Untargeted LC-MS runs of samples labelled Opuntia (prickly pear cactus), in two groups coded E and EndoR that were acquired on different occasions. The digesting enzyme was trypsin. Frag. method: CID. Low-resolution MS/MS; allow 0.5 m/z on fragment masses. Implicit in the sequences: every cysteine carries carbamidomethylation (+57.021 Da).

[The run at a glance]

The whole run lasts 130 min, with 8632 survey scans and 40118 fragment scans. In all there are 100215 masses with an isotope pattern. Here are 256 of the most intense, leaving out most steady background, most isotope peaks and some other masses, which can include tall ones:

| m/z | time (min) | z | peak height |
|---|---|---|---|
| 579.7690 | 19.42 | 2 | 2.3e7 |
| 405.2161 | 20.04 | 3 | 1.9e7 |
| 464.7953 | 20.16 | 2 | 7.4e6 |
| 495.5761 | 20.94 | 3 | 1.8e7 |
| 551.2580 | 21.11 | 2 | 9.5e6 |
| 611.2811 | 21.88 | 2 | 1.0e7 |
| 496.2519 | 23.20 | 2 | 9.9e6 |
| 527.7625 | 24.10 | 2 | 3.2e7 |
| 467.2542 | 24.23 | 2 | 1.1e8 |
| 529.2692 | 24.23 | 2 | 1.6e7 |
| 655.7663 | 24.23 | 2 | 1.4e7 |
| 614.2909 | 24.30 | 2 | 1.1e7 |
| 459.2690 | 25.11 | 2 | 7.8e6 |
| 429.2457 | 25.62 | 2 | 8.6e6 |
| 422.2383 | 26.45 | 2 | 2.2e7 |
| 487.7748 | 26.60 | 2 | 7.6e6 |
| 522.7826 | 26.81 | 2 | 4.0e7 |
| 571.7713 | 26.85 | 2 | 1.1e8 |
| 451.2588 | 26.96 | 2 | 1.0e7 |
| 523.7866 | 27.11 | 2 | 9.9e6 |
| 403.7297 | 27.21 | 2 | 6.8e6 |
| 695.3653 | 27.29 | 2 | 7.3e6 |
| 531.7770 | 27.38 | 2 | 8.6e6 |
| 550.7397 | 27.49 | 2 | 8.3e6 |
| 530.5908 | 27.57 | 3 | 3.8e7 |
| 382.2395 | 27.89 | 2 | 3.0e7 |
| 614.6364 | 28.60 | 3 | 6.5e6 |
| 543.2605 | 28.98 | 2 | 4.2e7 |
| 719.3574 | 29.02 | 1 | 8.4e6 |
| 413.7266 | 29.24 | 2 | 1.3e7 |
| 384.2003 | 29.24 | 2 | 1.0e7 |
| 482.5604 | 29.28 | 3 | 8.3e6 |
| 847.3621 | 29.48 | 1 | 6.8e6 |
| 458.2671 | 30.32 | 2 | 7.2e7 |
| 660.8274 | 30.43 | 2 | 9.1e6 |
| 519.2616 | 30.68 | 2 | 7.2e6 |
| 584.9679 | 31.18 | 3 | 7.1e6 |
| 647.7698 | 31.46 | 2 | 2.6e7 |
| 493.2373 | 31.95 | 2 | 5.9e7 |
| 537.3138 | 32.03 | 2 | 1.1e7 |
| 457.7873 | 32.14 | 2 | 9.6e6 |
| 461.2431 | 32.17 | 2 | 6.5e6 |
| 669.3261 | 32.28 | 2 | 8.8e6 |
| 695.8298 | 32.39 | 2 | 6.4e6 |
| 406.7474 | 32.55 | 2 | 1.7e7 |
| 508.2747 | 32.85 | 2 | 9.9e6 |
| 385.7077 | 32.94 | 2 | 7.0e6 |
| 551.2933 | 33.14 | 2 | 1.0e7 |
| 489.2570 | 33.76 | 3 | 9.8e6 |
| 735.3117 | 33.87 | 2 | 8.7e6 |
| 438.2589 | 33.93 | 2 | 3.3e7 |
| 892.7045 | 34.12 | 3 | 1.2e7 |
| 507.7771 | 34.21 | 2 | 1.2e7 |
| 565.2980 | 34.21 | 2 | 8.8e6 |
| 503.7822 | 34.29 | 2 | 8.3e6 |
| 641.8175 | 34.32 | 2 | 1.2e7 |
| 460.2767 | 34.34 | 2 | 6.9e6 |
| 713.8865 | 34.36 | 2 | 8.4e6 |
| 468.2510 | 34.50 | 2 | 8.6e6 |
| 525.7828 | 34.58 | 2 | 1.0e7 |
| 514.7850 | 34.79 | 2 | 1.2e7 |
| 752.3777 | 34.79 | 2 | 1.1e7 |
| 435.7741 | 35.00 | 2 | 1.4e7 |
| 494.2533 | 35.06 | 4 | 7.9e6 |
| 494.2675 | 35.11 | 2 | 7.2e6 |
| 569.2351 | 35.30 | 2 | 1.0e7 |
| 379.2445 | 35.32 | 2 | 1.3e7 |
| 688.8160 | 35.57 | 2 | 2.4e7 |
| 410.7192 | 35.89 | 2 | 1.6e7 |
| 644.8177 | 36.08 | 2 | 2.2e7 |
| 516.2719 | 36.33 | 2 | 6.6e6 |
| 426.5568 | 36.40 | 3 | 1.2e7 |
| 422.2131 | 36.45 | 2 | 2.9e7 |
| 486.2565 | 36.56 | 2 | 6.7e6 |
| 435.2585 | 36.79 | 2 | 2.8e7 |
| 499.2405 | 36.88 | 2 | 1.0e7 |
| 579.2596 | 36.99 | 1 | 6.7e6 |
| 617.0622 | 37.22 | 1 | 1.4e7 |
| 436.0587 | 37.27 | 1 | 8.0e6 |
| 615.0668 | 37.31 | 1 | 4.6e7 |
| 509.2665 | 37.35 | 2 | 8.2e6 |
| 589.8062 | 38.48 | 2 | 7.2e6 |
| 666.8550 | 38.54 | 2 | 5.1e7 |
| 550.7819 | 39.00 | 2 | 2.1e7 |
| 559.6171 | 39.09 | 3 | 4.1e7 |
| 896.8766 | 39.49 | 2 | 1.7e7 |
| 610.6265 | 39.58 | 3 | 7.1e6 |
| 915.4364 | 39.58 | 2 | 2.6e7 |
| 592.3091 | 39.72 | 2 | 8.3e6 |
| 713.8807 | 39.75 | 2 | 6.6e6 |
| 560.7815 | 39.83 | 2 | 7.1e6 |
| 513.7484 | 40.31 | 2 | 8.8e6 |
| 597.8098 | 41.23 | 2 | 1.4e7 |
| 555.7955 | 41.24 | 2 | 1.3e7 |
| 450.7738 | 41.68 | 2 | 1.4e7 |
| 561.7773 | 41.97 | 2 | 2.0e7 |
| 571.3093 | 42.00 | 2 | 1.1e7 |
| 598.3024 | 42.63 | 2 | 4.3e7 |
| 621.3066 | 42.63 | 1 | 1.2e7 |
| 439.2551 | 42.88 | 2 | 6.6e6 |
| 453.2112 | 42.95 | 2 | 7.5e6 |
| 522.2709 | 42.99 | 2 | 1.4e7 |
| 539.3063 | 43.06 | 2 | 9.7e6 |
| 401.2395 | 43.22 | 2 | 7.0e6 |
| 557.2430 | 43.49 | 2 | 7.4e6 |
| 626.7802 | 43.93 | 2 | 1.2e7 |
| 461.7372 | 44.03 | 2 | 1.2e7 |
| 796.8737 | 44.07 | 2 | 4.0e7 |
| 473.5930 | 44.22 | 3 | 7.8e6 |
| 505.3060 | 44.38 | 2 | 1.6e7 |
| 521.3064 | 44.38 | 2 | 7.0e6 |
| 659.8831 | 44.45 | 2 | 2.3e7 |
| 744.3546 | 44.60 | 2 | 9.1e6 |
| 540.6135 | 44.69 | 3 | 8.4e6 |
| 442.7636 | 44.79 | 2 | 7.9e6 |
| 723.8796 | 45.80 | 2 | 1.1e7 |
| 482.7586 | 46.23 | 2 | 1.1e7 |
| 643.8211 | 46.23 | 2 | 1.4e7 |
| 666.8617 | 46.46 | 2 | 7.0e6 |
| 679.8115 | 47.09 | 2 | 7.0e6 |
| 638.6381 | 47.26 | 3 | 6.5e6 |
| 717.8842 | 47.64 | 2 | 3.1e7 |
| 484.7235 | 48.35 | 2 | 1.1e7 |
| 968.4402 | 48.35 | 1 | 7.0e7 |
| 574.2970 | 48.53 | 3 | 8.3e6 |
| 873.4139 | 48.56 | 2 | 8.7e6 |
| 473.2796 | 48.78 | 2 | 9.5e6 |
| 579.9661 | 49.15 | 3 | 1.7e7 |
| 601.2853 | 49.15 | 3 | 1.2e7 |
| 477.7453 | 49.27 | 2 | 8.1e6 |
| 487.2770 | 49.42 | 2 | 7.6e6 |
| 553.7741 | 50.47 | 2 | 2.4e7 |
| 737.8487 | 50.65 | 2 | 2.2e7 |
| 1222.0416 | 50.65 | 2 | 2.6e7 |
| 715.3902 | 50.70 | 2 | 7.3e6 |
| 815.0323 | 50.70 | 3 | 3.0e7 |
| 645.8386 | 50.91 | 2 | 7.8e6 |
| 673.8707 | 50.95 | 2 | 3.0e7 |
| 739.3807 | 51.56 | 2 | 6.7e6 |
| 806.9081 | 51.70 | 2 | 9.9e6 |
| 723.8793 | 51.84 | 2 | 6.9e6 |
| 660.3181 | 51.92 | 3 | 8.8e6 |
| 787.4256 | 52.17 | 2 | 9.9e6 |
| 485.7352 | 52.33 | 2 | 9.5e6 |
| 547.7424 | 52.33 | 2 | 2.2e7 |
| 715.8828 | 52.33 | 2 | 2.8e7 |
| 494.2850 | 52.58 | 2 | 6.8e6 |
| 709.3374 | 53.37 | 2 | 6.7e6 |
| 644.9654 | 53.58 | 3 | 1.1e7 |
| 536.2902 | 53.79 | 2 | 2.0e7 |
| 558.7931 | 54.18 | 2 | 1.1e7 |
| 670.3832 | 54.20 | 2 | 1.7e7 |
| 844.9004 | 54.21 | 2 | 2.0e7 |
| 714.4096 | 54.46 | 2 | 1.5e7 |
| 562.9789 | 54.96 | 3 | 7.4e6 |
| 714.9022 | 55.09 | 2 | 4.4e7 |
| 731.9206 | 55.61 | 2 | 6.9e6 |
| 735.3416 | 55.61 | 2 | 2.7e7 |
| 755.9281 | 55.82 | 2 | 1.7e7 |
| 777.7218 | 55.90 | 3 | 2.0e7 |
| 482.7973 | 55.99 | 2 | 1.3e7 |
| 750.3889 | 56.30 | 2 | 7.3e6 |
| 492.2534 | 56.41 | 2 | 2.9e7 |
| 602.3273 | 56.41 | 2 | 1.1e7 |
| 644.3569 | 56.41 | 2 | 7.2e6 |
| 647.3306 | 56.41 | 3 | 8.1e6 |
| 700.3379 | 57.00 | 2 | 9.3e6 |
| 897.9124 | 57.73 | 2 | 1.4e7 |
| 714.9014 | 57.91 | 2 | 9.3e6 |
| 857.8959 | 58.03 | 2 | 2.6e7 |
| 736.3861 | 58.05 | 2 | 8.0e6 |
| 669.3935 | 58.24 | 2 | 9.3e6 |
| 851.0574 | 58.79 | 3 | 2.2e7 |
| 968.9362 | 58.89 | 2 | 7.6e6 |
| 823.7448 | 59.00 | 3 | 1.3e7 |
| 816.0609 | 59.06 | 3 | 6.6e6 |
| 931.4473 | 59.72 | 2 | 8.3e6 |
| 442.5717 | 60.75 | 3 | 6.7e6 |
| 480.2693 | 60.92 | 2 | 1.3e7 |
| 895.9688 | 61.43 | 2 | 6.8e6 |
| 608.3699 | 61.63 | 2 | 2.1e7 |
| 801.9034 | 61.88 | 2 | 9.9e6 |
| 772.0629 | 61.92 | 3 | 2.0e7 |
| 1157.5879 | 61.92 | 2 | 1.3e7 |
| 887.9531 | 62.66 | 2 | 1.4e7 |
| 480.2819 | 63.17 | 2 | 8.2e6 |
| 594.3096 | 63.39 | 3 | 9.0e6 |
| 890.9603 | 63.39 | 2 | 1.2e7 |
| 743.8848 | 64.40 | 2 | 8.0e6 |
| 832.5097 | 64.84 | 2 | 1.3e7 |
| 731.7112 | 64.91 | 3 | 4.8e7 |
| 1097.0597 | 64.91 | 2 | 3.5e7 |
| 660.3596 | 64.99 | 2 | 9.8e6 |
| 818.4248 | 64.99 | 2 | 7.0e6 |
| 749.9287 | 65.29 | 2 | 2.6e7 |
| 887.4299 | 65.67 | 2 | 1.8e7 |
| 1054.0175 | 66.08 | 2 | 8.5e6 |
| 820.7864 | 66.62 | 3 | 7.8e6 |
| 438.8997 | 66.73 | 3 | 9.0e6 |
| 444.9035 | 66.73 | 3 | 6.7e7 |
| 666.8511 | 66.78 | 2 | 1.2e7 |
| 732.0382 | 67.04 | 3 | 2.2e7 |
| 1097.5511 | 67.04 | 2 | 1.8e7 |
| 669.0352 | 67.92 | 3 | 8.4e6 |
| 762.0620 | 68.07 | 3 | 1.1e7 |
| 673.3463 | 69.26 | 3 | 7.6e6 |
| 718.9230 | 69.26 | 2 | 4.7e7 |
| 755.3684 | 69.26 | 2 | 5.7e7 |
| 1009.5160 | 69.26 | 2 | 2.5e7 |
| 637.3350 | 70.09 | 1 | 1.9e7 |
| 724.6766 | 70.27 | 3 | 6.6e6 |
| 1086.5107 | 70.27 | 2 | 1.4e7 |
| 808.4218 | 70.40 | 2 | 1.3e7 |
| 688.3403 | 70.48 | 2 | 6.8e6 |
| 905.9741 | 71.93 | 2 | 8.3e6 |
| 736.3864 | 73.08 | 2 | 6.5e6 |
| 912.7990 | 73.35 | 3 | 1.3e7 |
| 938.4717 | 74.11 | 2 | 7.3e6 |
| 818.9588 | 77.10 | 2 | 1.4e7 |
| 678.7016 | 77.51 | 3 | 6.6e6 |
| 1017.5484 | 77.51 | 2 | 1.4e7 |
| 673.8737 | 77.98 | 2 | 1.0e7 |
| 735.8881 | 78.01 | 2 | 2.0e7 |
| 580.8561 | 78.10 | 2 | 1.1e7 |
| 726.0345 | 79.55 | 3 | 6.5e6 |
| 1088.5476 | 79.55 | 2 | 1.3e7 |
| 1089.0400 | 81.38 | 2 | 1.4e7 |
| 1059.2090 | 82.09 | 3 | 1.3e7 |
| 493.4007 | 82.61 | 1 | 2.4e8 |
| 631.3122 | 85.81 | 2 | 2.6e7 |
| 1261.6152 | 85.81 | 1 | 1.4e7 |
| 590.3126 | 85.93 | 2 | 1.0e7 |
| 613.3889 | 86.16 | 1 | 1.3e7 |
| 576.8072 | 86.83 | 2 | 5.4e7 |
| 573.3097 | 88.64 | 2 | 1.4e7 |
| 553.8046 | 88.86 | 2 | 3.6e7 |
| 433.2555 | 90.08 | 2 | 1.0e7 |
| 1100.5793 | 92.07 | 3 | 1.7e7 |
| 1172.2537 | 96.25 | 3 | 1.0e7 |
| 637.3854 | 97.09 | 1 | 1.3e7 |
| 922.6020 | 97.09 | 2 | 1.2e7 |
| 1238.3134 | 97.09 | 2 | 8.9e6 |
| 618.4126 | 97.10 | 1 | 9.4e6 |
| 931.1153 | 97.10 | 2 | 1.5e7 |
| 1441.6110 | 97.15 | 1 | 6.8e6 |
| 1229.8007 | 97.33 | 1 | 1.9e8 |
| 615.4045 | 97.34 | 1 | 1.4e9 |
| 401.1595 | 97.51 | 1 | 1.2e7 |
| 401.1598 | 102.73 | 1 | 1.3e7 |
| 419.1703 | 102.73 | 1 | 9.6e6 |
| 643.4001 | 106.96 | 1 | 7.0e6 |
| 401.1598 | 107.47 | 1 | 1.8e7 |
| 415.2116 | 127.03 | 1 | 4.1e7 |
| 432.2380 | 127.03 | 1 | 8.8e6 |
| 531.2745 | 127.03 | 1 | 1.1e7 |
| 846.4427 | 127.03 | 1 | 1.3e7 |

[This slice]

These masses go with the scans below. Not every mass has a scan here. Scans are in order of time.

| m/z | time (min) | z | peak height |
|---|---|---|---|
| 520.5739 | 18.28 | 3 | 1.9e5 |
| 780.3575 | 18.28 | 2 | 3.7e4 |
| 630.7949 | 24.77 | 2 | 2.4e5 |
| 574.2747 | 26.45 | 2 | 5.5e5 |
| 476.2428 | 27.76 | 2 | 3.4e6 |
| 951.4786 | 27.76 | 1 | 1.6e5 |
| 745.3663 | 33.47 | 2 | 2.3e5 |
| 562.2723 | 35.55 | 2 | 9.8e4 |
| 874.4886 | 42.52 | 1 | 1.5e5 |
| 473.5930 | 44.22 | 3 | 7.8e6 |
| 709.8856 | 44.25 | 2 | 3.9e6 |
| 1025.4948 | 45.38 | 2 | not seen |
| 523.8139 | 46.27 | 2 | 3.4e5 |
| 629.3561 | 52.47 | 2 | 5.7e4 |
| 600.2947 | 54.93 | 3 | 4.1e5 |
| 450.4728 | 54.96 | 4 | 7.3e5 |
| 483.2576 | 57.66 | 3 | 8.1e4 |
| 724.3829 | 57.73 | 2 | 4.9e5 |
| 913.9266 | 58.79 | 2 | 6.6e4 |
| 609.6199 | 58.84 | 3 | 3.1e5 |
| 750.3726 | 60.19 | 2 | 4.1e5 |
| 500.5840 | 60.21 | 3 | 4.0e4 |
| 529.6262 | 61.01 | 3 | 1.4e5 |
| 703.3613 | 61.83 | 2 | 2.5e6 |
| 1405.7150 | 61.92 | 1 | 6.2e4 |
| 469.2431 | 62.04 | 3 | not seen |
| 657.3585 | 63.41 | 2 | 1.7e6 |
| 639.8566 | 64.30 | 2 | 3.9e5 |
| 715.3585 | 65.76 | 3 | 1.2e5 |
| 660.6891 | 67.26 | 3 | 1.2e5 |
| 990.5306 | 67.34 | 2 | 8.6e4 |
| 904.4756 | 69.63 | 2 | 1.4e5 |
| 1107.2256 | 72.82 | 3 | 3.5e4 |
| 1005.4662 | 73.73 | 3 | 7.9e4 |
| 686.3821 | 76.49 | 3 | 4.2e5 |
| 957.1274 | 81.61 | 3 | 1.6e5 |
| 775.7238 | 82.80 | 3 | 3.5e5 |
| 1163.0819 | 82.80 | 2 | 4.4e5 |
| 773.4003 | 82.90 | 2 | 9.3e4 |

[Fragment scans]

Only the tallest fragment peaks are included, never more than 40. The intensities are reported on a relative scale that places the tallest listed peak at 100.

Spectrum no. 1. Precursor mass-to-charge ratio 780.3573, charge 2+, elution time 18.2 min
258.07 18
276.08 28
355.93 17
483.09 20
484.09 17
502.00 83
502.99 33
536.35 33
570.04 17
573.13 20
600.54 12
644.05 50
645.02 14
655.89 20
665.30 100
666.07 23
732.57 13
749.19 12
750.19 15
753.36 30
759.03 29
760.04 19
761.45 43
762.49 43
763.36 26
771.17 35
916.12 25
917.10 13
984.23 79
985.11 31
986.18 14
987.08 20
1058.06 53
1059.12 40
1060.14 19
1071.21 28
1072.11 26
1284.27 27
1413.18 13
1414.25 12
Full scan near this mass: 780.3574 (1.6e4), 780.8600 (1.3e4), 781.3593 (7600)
Potential peptides:
#1 TEEESPKDAAPEEK [confident]
Fragment annotation: y2 = 276.08, y4 = 502.00, y5 = 573.13, y6 = 644.05, y7 = 759.03, y9 = 984.23, y10 = 1071.21, y10++ = 536.35, y11++ = 600.54, y12++ = 665.30, b8 = 916.12, b9 = 987.08, b10 = 1058.06, b12 = 1284.27, b13 = 1413.18, p-H2O++ = 771.17, y4 iso1 = 502.99, b8 iso1 = 917.10, y9 iso1 = 985.11, b10 iso1 = 1059.12, b13 iso1 = 1414.25

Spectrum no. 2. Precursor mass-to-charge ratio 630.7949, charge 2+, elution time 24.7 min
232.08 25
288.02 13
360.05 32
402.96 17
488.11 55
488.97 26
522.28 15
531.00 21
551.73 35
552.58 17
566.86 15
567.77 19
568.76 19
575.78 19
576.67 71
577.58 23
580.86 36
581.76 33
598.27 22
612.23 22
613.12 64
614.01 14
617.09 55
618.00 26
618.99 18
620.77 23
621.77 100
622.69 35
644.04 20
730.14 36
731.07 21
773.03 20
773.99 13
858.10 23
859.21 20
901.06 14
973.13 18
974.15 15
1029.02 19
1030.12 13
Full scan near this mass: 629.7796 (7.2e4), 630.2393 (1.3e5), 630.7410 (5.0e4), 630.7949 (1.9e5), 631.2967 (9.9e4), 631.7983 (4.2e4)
Potential peptides:
#1 SAENQLEEQGR [probable]
Fragment annotation: y2 = 232.08, y3 = 360.05, y8 = 973.13, y9++ = 551.73, b3 = 288.02, b8 = 901.06, p-H2O++ = 621.77

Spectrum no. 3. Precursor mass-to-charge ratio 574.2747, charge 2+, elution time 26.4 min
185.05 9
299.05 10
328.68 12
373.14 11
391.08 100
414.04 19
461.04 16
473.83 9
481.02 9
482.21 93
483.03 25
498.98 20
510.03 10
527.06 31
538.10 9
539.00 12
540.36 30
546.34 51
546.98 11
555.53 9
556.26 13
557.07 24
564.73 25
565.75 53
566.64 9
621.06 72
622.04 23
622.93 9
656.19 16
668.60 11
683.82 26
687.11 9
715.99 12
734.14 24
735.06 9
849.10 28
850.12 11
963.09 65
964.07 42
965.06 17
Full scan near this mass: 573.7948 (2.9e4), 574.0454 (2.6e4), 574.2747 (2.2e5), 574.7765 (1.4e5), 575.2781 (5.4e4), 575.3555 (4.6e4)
Potential peptides:
#1 AINDICDQAK [confident]
Fragment annotation: y4 = 461.04, y5 = 621.06, y6 = 734.14, y7 = 849.10, y8 = 963.09, y8++ = 482.21, b2 = 185.05, b3 = 299.05, b4 = 414.04, b5 = 527.06, b6 = 687.11, b5-NH3 = 510.03, y5 iso1 = 622.04, y6 iso1 = 735.06, y7 iso1 = 850.12, y8 iso1 = 964.07

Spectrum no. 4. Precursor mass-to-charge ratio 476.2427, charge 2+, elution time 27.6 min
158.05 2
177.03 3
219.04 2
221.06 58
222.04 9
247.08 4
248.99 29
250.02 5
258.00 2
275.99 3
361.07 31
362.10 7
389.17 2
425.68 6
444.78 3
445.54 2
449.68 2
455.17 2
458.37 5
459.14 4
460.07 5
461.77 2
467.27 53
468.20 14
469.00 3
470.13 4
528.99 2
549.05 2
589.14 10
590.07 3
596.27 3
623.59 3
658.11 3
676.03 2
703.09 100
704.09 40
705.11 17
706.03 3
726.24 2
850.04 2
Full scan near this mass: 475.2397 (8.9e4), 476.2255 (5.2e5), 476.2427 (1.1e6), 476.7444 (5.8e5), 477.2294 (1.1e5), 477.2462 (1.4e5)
Potential peptides:
#1 TFNEALEK [probable]
Fragment annotation: y2 = 275.99, y3 = 389.17, y4 = 460.07, y5 = 589.14, y6 = 703.09, y7++ = 425.68, b2 = 248.99, y2-H2O = 258.00, b6-H2O = 658.11, a2 = 221.06, p-H2O++ = 467.27, y5 iso1 = 590.07, y6 iso1 = 704.09

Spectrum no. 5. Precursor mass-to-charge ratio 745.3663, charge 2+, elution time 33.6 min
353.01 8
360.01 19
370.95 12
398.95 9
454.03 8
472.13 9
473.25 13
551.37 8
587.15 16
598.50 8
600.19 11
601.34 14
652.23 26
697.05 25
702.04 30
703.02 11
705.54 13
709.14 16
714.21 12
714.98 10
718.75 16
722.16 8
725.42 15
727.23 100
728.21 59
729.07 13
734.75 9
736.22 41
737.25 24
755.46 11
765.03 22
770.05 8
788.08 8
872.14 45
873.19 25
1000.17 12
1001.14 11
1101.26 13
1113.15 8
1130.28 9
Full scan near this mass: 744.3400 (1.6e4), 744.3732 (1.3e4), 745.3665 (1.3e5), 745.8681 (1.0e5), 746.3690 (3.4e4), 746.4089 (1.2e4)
Potential peptides:
#1 GETTTQGLDNLGQR [confident]
Fragment annotation: y3 = 360.01, y4 = 473.25, y5 = 587.15, y6 = 702.04, y8 = 872.14, y10 = 1101.26, y10++ = 551.37, y12++ = 652.23, b8 = 788.08, b11 = 1130.28, b4-H2O = 370.95, b5-H2O = 472.13, b6-H2O = 600.19, b8-H2O = 770.05, b11-NH3 = 1113.15, y9 or b10-NH3 = 1000.17, p-H2O++ = 736.22, y6 iso1 = 703.02, y8 iso1 = 873.19

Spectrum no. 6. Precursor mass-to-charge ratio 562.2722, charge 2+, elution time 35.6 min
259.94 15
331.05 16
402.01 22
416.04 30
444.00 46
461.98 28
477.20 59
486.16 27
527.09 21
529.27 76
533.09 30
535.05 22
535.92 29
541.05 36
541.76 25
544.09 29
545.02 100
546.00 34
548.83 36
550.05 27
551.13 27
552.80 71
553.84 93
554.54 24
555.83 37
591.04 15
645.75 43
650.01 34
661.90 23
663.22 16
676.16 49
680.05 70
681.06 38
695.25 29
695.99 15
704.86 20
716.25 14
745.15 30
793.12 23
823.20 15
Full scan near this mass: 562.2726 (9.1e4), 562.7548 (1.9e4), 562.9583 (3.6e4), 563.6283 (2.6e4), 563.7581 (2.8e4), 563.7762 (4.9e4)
Potential peptides:
#1 SGDAIFASAER [possible]
Fragment annotation: y4 = 461.98, y5 = 533.09, y6 = 680.05, y7 = 793.12, b3 = 259.94, b4 = 331.05, b5 = 444.00, b6 = 591.04, y6-NH3 = 663.22, p-H2O++ = 552.80, y6 iso1 = 681.06

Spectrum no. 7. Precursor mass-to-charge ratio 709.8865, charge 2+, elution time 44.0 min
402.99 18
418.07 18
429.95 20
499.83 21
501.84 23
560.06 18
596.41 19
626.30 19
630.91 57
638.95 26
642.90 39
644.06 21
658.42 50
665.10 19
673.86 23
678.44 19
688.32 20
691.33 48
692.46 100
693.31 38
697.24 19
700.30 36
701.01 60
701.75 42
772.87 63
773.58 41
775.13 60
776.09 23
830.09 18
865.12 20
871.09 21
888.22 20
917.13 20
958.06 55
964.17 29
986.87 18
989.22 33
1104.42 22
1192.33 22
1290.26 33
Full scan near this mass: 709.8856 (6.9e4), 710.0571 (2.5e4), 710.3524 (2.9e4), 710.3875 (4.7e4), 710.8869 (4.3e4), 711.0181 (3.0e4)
Potential peptides:
#1 KWDTISTAIANAK [confident]
Fragment annotation: y4 = 402.99, y7 = 688.32, y8 = 775.13, y9 = 888.22, y10 = 989.22, y11 = 1104.42, y12 = 1290.26, b3 = 429.95, p-H2O++ = 701.01, y8 iso1 = 776.09

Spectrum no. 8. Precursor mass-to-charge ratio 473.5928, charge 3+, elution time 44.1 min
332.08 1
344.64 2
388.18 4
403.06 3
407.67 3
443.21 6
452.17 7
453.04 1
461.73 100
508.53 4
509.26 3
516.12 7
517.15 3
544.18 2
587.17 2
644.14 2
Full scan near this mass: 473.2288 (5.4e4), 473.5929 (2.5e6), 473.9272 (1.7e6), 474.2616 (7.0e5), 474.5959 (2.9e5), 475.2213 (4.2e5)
Potential peptides:
#1 KWDTISTAIANAK [confident]
Fragment annotation: y3 = 332.08, y4 = 403.06, y5 = 516.12, y6 = 587.17, y8++ = 388.18, b5 = 644.14, b8++ = 452.17, b9++ = 508.53, b7-H2O++ = 407.67, b8-H2O++ = 443.21, y5 iso1 = 517.15

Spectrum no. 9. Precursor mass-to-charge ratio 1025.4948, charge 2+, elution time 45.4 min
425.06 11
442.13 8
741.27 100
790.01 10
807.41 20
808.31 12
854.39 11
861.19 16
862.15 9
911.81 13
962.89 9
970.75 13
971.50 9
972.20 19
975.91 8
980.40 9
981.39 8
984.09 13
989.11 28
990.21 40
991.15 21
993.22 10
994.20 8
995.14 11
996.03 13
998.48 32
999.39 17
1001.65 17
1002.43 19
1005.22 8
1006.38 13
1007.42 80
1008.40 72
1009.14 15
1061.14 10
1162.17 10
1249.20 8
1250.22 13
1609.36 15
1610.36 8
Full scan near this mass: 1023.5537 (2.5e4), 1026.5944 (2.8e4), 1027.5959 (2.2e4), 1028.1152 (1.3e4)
Potential peptides:
#1 EVLVTDGSSTAEATEAAEAAK [probable]
Fragment annotation: y8 = 790.01, y9 = 861.19, y10 = 990.21, y11 = 1061.14, y12 = 1162.17, y13 = 1249.20, y17 = 1609.36, b10 = 989.11, y9 iso1 = 862.15, y10 iso1 = 991.15, y17 iso1 = 1610.36

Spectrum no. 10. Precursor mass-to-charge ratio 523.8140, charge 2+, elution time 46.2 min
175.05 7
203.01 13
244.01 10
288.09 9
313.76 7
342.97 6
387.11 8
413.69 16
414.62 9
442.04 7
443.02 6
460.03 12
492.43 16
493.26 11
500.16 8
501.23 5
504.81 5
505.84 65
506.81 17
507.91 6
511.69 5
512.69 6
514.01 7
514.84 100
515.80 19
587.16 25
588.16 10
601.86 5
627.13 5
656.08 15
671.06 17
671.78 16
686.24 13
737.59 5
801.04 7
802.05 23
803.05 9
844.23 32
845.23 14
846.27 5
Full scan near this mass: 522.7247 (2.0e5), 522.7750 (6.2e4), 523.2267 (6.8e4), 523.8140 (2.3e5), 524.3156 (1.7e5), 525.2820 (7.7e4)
Potential peptides:
#1 TTSAVSLVLR [confident]
Fragment annotation: y2 = 288.09, y3 = 387.11, y4 = 500.16, y5 = 587.16, y6 = 686.24, y8 = 844.23, b2 = 203.01, b5 = 460.03, y8-H2O++ = 413.69, b4-H2O = 342.97, b5-H2O = 442.04, p-H2O++ = 514.84, y5 iso1 = 588.16, y8 iso1 = 845.23

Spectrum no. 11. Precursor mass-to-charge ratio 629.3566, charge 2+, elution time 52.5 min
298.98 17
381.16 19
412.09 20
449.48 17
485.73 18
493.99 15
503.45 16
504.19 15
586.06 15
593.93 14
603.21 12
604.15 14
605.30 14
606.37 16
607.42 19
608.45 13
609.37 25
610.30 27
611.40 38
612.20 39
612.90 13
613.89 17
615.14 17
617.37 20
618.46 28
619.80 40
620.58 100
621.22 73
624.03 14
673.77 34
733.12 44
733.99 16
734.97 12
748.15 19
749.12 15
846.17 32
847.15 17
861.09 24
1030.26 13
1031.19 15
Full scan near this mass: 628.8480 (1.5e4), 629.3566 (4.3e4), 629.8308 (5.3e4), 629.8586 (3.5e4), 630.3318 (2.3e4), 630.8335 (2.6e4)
Potential peptides:
#1 INALIEEAGSLK [probable]
Fragment annotation: y6 = 604.15, y7 = 733.12, y8 = 846.17, y10 = 1030.26, b3 = 298.98, b4 = 412.09, y6-H2O = 586.06, p-H2O++ = 620.58, p-NH3++ = 621.22, y7 iso1 = 733.99, y8 iso1 = 847.15

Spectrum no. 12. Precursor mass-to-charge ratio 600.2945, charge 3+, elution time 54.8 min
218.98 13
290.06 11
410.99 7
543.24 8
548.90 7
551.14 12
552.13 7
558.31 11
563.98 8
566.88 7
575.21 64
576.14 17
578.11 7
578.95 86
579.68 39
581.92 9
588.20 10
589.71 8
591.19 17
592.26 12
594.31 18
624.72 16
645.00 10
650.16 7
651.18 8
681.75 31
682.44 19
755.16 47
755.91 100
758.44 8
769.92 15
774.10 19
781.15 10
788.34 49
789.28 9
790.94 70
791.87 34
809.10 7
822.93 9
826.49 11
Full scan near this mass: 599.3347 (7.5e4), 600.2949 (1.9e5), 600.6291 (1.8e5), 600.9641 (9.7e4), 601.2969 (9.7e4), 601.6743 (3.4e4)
Potential peptides:
#1 M(ox)AAFNVPEDIVHHFR [probable]
Fragment annotation: y9++ = 575.21, y10++ = 624.72, y11++ = 681.75, y12++ = 755.16, y13++ = 790.94, y14++ = 826.49, b2 = 218.98, b3 = 290.06, b5 = 551.14, b6 = 650.16, y4-H2O = 578.11, p-H2O+++ = 594.31

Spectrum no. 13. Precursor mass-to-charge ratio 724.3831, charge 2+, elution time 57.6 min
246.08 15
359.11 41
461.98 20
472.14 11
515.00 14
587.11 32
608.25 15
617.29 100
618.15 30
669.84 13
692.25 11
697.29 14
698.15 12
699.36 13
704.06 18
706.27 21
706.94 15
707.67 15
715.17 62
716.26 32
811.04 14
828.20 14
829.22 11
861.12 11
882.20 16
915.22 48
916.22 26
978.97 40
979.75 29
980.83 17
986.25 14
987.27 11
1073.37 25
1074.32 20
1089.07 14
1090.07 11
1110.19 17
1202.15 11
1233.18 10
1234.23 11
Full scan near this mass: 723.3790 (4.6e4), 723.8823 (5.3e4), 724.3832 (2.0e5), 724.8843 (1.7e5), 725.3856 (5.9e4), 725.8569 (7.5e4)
Potential peptides:
#1 TLCSASLQDIIAR [confident]
Fragment annotation: y2 = 246.08, y3 = 359.11, y4 = 472.14, y5 = 587.11, y7 = 828.20, y8 = 915.22, y9 = 986.25, y10 = 1073.37, y11 = 1233.18, y11++ = 617.29, b4 = 461.98, b8 = 861.12, y6-H2O = 697.29, b5-H2O = 515.00, y8 iso1 = 916.22, y10 iso1 = 1074.32

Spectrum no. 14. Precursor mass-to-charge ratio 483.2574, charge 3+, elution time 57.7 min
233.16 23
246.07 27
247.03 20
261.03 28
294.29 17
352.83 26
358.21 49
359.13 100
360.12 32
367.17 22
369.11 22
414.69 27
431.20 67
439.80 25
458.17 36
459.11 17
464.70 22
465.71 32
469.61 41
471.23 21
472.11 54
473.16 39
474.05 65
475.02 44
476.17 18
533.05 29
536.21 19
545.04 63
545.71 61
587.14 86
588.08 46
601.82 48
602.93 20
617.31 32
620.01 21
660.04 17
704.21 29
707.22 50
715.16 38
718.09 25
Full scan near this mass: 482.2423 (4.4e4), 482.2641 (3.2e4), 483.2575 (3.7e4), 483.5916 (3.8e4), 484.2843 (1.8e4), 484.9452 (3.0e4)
The same neutral mass as scan 13, in a different charge state and at about the same time. Recurring here: scan 13's y2, y3, y4, y5 and y11++.
Potential peptides:
#1 TLCSASLQDIIAR [confident]
Fragment annotation: y2 = 246.07, y3 = 359.13, y4 = 472.11, y5 = 587.14, y5++ = 294.29, y6 = 715.16, y6++ = 358.21, y7++ = 414.69, y8++ = 458.17, y11++ = 617.31, b5 = 533.05, b6 = 620.01, b7++ = 367.17, b8++ = 431.20, b10++ = 545.04, b11++ = 601.82, b10-H2O++ = 536.21, y3 iso1 = 360.12

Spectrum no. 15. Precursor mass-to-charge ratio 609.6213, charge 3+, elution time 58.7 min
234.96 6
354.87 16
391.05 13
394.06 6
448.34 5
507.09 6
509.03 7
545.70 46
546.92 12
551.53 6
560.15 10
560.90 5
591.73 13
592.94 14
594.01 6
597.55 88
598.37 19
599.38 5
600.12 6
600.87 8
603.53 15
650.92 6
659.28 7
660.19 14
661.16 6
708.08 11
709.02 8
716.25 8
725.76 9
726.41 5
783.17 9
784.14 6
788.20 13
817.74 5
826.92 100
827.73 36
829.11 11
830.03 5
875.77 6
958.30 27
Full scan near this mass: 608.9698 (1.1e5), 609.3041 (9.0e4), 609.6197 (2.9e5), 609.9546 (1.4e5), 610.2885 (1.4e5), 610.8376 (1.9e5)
Potential peptides:
#1 SSSDDELKAWDAEFVK [probable]
Fragment annotation: y6++ = 354.87, y12++ = 725.76, y14++ = 826.92, b10++ = 560.15, y14-H2O+++ = 545.70, b7-H2O = 716.25, y13++ or b14-NH3++ = 783.17

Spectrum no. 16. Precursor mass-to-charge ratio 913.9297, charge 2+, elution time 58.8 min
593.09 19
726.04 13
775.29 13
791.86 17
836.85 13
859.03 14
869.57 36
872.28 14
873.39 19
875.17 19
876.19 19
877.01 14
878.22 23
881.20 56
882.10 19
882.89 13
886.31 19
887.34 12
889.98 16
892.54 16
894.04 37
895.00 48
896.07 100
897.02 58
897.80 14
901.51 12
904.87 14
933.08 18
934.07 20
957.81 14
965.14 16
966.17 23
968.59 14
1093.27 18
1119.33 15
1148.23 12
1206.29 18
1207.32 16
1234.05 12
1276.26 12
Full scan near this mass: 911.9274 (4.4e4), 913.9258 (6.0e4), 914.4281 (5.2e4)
Potential peptides:
#1 SSSDDELKAWDAEFVK [probable]
Fragment annotation: y5 = 593.09, y7 = 894.04, y8 = 965.14, y9 = 1093.27, y10 = 1206.29, b9 = 933.08, b10 = 1119.33, p-H2O++ = 904.87, y10 iso1 = 1207.32

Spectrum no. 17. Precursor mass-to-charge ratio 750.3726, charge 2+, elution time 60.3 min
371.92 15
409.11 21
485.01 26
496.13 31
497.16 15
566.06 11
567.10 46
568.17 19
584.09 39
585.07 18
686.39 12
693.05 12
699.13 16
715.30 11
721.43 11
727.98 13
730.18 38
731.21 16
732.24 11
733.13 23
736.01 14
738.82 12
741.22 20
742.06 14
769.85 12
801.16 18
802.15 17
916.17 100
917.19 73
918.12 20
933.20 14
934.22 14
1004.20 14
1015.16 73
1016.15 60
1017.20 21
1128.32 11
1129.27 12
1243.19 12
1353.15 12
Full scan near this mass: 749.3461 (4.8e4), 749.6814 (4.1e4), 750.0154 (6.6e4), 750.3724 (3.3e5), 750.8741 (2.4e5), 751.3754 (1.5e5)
Potential peptides:
#1 AGQDLVDAYASYVK [confident]
Fragment annotation: y3 = 409.11, y4 = 496.13, y5 = 567.10, y6 = 730.18, y7 = 801.16, y8 = 916.17, y9 = 1015.16, y10 = 1128.32, y12++ = 686.39, b4 = 371.92, b5 = 485.01, b6 = 584.09, b7 = 699.13, b9 = 933.20, b10 = 1004.20, b6-H2O = 566.06, p-H2O++ = 741.22, y5 iso1 = 568.17, b6 iso1 = 585.07, y6 iso1 = 731.21, y8 iso1 = 917.19, y9 iso1 = 1016.15

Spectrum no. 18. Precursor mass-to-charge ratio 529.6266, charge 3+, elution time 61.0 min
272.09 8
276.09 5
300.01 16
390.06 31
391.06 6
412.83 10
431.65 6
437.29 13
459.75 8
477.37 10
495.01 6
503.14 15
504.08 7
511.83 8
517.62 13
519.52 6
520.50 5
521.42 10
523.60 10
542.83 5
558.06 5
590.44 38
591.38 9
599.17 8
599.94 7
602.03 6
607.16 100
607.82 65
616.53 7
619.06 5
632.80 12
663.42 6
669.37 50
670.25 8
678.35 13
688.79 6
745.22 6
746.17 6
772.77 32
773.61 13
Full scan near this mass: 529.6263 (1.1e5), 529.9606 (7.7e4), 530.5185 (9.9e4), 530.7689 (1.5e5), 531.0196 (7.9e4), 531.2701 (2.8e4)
Potential peptides:
#1 ELKETLQEILGEGK [possible]
Fragment annotation: y4 = 390.06, y5 = 503.14, y7 = 745.22, y8++ = 437.29, b9++ = 542.83, b7-H2O++ = 412.83, b8-H2O++ = 477.37, b10-H2O++ = 590.44, b10++ or y6-NH3 = 599.17, p-H2O+++ = 523.60, y4 iso1 = 391.06, y5 iso1 = 504.08

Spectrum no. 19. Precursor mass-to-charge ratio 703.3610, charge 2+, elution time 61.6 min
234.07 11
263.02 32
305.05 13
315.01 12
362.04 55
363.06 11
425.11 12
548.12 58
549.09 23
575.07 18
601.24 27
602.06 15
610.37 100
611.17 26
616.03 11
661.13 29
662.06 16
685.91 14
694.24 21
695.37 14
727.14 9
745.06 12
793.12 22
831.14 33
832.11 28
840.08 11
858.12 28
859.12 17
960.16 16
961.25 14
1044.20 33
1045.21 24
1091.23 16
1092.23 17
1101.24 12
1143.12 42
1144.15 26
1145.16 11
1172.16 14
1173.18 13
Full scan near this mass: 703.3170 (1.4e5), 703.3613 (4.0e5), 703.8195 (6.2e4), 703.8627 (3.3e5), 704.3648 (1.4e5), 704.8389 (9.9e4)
Potential peptides:
#1 SVQMEGLLWGASK [confident]
Fragment annotation: y2 = 234.07, y3 = 305.05, y4 = 362.04, y5 = 548.12, y6 = 661.13, y8 = 831.14, y9 = 960.16, y10 = 1091.23, y11++ = 610.37, b3 = 315.01, b5 = 575.07, b7 = 745.06, b8 = 858.12, b9 = 1044.20, b10 = 1101.24, b11 = 1172.16, b7-H2O = 727.14, b8-H2O = 840.08, p-H2O++ = 694.24, y4 iso1 = 363.06, y5 iso1 = 549.09, y6 iso1 = 662.06, b8 iso1 = 859.12, b9 iso1 = 1045.21, b11 iso1 = 1173.18

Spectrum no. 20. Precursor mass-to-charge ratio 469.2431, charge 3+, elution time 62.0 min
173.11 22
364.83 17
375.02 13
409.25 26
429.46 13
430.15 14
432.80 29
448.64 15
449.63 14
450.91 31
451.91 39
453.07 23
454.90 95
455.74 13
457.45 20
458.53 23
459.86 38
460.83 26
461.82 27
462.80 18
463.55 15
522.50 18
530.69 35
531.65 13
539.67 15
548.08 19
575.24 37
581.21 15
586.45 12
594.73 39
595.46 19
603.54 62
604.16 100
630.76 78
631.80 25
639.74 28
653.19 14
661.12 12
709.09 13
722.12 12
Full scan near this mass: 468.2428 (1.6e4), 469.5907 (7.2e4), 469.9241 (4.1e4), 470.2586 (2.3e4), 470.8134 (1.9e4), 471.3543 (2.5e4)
The same neutral mass as scan 19, at another charge and at about the same time. The peaks in common include scan 19's b5, y5 and y6.
Potential peptides:
#1 SVQMEGLLWGASK [probable]
Fragment annotation: y5 = 548.08, y6 = 661.12, b5 = 575.24, b9++ = 522.50, b12++ = 630.76

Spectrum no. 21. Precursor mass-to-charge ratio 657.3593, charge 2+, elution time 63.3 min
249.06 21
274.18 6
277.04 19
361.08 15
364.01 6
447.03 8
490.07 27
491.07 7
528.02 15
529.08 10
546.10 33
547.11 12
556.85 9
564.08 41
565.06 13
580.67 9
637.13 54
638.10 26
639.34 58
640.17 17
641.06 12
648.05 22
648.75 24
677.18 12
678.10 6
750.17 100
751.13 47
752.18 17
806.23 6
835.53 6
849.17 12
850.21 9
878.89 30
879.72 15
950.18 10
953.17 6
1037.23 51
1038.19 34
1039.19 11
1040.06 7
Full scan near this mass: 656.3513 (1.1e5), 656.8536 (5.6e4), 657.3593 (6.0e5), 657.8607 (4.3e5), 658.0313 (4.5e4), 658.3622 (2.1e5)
Potential peptides:
#1 YLSTVLFESVR [confident]
Fragment annotation: y2 = 274.18, y3 = 361.08, y4 = 490.07, y5 = 637.13, y6 = 750.17, y7 = 849.17, y8 = 950.18, y9 = 1037.23, b2 = 277.04, b3 = 364.01, b5 = 564.08, b6 = 677.18, b8 = 953.17, b4-H2O = 447.03, b5-H2O = 546.10, b7-H2O = 806.23, a2 = 249.06, p-H2O++ = 648.05, y4 iso1 = 491.07, b5-H2O iso1 = 547.11, b5 iso1 = 565.06, y5 iso1 = 638.10, b6 iso1 = 678.10, y6 iso1 = 751.13, y9 iso1 = 1038.19

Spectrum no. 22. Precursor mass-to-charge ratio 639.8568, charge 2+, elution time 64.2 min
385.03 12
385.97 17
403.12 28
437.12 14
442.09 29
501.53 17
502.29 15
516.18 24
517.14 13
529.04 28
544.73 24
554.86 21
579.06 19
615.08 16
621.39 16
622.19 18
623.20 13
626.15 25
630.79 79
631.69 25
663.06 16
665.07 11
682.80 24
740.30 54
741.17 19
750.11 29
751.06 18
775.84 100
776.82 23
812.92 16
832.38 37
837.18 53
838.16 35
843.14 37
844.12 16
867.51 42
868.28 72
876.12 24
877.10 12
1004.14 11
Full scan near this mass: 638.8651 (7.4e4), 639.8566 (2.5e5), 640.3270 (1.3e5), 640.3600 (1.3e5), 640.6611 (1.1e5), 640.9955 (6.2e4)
Potential peptides:
#1 GLSALSSFLQQK [confident]
Fragment annotation: y3 = 403.12, y4 = 516.18, y5 = 663.06, y6 = 750.11, y7 = 837.18, y10++ = 554.86, b5 = 442.09, b6 = 529.04, b9 = 876.12, y3-H2O = 385.03, y3-NH3 = 385.97, p-H2O++ = 630.79, y6 iso1 = 751.06, y7 iso1 = 838.16, b9 iso1 = 877.10

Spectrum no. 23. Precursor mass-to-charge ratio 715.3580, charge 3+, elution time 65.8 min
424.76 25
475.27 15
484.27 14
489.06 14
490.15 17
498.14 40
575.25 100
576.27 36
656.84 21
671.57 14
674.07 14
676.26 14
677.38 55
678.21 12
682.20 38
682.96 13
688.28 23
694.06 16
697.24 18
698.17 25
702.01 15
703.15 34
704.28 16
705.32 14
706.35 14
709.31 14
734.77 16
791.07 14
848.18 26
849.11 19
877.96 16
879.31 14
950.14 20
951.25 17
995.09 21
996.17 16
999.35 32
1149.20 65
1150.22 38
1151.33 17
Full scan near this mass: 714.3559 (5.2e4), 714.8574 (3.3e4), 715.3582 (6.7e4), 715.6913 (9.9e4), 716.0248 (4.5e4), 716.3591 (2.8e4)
Potential peptides:
#1 HGAINLGQGFPNFDGPEFVK [probable]
Fragment annotation: y6 = 676.26, y10 = 1149.20, y10++ = 575.25, b9 = 848.18, b9++ = 424.76, b10++ = 498.14, b14++ = 734.77, b18++ = 950.14, b19++ = 999.35, b10-H2O++ = 489.06, y12++ or b13++ = 677.38, y7 or b8 = 791.07, p-H2O+++ = 709.31, y10 iso1 = 1150.22

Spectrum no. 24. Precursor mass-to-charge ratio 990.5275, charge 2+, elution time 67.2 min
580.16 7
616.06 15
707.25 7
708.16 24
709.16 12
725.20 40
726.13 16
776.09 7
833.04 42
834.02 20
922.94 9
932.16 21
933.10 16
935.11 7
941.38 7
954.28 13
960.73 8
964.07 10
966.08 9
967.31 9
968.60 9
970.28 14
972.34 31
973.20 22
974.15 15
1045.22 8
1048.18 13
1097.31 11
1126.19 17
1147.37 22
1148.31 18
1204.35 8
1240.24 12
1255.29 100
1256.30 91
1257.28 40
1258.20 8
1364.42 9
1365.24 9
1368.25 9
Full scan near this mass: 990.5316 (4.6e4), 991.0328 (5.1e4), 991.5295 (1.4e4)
Potential peptides:
#1 GQVQQAIPLLVGCPACLR [probable]
Fragment annotation: y5 = 616.06, y6 = 776.09, y7 = 833.04, y8 = 932.16, y9 = 1045.22, y10++ = 580.16, y11 = 1255.29, y12 = 1368.25, b7 = 725.20, b9 = 935.11, b10 = 1048.18, b11 = 1147.37, b12 = 1204.35, b13 = 1364.42, b7-H2O = 707.25, b7-NH3 = 708.16, b7-NH3 iso1 = 709.16, b7 iso1 = 726.13, y7 iso1 = 834.02, y8 iso1 = 933.10, b11 iso1 = 1148.31, y11 iso1 = 1256.30, b13 iso1 = 1365.24

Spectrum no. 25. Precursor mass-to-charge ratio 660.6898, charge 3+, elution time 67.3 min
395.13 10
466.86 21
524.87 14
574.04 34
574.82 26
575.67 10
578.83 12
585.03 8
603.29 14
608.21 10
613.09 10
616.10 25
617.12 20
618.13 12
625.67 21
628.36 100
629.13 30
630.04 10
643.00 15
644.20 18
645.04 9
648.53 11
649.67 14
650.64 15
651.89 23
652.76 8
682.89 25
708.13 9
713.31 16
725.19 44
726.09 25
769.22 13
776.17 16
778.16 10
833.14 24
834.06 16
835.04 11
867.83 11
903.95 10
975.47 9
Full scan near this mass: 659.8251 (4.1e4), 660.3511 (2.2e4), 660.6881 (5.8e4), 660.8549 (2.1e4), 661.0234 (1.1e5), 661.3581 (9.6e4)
The same neutral mass as scan 24, at another charge and at about the same time. Recurring here: scan 24's b7, y5, y6 and y7.
Potential peptides:
#1 GQVQQAIPLLVGCPACLR [probable]
Fragment annotation: y5 = 616.10, y6 = 776.17, y7 = 833.14, y11++ = 628.36, b7 = 725.19, b10++ = 524.87, b11++ = 574.04, b13++ = 682.89, b4-H2O = 395.13, b7 iso1 = 726.09, y7 iso1 = 834.06

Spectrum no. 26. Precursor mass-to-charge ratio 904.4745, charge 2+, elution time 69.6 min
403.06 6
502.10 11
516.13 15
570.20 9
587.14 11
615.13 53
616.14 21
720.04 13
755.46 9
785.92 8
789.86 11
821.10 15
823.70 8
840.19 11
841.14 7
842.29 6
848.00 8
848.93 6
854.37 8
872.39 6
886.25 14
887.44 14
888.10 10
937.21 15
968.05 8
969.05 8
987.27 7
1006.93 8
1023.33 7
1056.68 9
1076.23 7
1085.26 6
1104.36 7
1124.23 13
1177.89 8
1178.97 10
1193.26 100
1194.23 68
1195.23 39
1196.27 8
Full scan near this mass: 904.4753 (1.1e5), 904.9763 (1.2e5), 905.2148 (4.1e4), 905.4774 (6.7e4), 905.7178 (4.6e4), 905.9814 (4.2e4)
Potential peptides:
#1 AIIFAVPGAFTPTCSQK [probable]
Fragment annotation: y6 = 720.04, y7 = 821.10, y8 = 968.05, y11 = 1193.26, b5 = 516.13, b6 = 615.13, b9 = 840.19, b10 = 987.27, a6 = 587.14, b6 iso1 = 616.14, b9 iso1 = 841.14, y11 iso1 = 1194.23

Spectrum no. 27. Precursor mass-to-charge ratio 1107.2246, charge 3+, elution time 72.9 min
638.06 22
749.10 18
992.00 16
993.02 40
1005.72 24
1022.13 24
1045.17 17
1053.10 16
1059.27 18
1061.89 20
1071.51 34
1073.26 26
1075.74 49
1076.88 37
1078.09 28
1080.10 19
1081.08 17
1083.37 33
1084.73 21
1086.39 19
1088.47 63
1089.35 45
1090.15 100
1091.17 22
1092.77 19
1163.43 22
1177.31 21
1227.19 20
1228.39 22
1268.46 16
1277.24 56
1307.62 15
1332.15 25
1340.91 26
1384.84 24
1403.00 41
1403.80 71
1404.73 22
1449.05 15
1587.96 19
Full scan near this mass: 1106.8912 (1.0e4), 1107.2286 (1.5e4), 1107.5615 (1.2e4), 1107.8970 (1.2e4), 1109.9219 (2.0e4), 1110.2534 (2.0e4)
Potential peptides: none found

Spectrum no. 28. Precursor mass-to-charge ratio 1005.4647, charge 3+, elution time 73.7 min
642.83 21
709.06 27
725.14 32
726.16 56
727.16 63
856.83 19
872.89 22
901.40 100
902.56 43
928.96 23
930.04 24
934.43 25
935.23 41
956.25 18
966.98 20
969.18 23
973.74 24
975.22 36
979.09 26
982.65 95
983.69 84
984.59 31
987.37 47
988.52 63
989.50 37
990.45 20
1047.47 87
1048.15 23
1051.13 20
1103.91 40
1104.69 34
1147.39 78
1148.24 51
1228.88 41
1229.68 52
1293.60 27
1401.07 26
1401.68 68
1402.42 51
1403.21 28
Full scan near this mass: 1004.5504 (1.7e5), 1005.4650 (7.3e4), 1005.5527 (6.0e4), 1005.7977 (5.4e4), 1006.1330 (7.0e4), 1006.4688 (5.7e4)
Potential peptides:
#1 VISEEYSLEYGTDIMEMHVGAVEAGER [probable]
Fragment annotation: y12++ = 642.83, y16++ = 872.89, y17++ = 901.40, y19++ = 1047.47, y20++ = 1103.91, y21++ = 1147.39, y22++ = 1228.88, y23++ = 1293.60, y25++ = 1401.68, b15-H2O++ or y23-H2O+++ = 856.83

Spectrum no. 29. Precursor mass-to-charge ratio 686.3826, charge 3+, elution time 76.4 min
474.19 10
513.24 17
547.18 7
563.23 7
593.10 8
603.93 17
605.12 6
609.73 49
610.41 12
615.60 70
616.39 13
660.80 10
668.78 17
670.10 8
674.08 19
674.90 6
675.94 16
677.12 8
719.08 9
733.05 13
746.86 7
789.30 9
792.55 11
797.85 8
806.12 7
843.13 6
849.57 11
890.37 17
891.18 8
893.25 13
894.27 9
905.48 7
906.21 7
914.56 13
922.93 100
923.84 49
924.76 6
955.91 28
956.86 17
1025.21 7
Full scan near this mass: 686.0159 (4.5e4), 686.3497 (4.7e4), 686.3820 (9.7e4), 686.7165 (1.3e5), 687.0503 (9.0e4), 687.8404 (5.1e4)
Potential peptides:
#1 VIPGLLGGSADLASSNMTLLK [likely]
#2 VLPGLLGGSADLASSNMTLLK [unlikely]
Mass alone cannot separate the I and L versions.
Fragment annotation, assuming the first: y4 = 474.19, y6 = 719.08, y7 = 806.12, y8 = 893.25, y13++ = 675.94, y15++ = 733.05, y19++ = 922.93, b6 = 593.10, b12++ = 547.18, b15++ = 670.10, b17++ = 792.55, b20++ = 955.91, b15-H2O++ = 660.80, b19-H2O++ = 890.37, y16++ or y7-NH3 = 789.30, y8 iso1 = 894.27

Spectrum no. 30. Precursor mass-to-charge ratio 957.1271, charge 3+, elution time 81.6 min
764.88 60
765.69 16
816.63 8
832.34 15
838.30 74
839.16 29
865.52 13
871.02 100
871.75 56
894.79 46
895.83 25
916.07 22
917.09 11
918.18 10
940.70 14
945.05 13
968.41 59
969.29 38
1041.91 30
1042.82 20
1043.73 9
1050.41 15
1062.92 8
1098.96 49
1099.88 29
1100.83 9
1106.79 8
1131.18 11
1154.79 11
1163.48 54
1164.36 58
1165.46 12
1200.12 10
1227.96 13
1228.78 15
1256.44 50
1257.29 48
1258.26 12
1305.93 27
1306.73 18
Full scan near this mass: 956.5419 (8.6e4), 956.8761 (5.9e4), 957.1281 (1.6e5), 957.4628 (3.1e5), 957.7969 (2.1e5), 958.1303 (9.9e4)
Potential peptides:
#1 EEVGEENFFLFGAQAEEIAGLREER [probable]
Fragment annotation: y14++ = 764.88, y16++ = 894.79, y17++ = 968.41, y18++ = 1041.91, y19++ = 1098.96, y20++ = 1163.48, y21++ = 1227.96, y22++ = 1256.44, y15++ or y22+++ = 838.30

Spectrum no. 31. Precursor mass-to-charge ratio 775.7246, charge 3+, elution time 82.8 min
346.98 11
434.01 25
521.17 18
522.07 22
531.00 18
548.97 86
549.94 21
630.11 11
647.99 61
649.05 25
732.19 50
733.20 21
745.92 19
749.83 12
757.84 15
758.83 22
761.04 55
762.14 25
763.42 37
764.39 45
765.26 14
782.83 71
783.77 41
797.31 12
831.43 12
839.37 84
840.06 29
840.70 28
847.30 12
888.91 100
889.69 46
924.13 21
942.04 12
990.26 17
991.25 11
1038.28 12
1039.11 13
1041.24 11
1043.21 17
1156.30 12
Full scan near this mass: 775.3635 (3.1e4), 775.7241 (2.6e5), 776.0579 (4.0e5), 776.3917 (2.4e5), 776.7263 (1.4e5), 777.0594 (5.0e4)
Potential peptides:
#1 NPNPVPIPLVDMNYLVDSDGR [confident]
Fragment annotation: y3 = 346.98, y4 = 434.01, y5 = 548.97, y6 = 647.99, y7 = 761.04, y8 = 924.13, y9 = 1038.28, y14++ = 797.31, b5 = 522.07, b7 = 732.19, b10 = 1041.24, b10++ = 521.17, b11 = 1156.30, b14++ = 782.83, b15++ = 839.37, b16++ = 888.91, b18++ = 990.26, y5-H2O = 531.00, y6-H2O = 630.11, y5 iso1 = 549.94, y6 iso1 = 649.05, b7 iso1 = 733.20, y7 iso1 = 762.14

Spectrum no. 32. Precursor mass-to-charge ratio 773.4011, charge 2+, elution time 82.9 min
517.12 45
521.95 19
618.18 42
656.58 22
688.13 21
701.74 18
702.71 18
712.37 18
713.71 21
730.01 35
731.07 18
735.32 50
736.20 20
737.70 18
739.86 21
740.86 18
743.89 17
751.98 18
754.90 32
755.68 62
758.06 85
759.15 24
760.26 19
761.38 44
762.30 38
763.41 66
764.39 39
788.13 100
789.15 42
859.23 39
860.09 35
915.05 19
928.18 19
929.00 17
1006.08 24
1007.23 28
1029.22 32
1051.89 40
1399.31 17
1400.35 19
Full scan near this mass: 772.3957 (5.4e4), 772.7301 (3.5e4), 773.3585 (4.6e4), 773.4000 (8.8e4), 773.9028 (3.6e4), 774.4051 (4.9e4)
Potential peptides:
#1 SFFSAFAGLTEQIK [confident]
Fragment annotation: y4 = 517.12, y5 = 618.18, y7 = 788.13, y8 = 859.23, y9 = 1006.08, y12++ = 656.58, b7 = 758.06, b9 = 928.18, b10 = 1029.22, b13 = 1399.31, b5-H2O = 521.95, b7 iso1 = 759.15, y7 iso1 = 789.15, b13 iso1 = 1400.35

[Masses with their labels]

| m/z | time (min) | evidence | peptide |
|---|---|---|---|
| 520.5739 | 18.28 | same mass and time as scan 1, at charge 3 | TEEESPKDAAPEEK |
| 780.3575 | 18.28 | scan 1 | TEEESPKDAAPEEK |
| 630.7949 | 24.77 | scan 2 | SAENQLEEQGR |
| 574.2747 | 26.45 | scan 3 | AINDICDQAK |
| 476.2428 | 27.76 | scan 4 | TFNEALEK |
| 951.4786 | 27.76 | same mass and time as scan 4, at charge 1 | TFNEALEK |
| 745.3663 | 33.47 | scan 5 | GETTTQGLDNLGQR |
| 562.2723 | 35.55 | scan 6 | SGDAIFASAER (uncertain) |
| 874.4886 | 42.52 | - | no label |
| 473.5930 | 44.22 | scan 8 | KWDTISTAIANAK |
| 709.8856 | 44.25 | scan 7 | KWDTISTAIANAK |
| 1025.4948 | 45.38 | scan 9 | EVLVTDGSSTAEATEAAEAAK |
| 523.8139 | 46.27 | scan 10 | TTSAVSLVLR |
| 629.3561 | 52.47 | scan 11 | INALIEEAGSLK |
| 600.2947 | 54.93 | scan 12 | M(ox)AAFNVPEDIVHHFR |
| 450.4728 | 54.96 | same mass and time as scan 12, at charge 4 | M(ox)AAFNVPEDIVHHFR |
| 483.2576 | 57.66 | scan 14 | TLCSASLQDIIAR |
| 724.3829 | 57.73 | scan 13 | TLCSASLQDIIAR |
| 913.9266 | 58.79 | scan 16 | SSSDDELKAWDAEFVK |
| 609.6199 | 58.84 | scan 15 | SSSDDELKAWDAEFVK |
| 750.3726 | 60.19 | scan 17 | AGQDLVDAYASYVK |
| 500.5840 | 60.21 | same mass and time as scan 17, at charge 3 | AGQDLVDAYASYVK |
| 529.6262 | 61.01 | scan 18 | ELKETLQEILGEGK (uncertain) |
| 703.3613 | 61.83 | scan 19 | SVQMEGLLWGASK |
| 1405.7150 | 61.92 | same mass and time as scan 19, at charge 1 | SVQMEGLLWGASK |
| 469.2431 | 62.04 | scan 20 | SVQMEGLLWGASK |
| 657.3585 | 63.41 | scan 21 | YLSTVLFESVR |
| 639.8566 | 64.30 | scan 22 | GLSALSSFLQQK |
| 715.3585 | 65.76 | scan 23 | HGAINLGQGFPNFDGPEFVK |
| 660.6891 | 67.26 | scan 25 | GQVQQAIPLLVGCPACLR |
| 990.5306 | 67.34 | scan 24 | GQVQQAIPLLVGCPACLR |
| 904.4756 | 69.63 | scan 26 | AIIFAVPGAFTPTCSQK |
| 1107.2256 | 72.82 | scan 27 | no label |
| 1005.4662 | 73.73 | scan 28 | VISEEYSLEYGTDIMEMHVGAVEAGER |
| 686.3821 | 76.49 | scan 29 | VIPGLLGGSADLASSNMTLLK (I or L uncertain) |
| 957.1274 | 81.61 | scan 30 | EEVGEENFFLFGAQAEEIAGLREER |
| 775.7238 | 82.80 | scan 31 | NPNPVPIPLVDMNYLVDSDGR |
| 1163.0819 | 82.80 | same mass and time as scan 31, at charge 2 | NPNPVPIPLVDMNYLVDSDGR |
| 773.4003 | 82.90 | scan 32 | SFFSAFAGLTEQIK |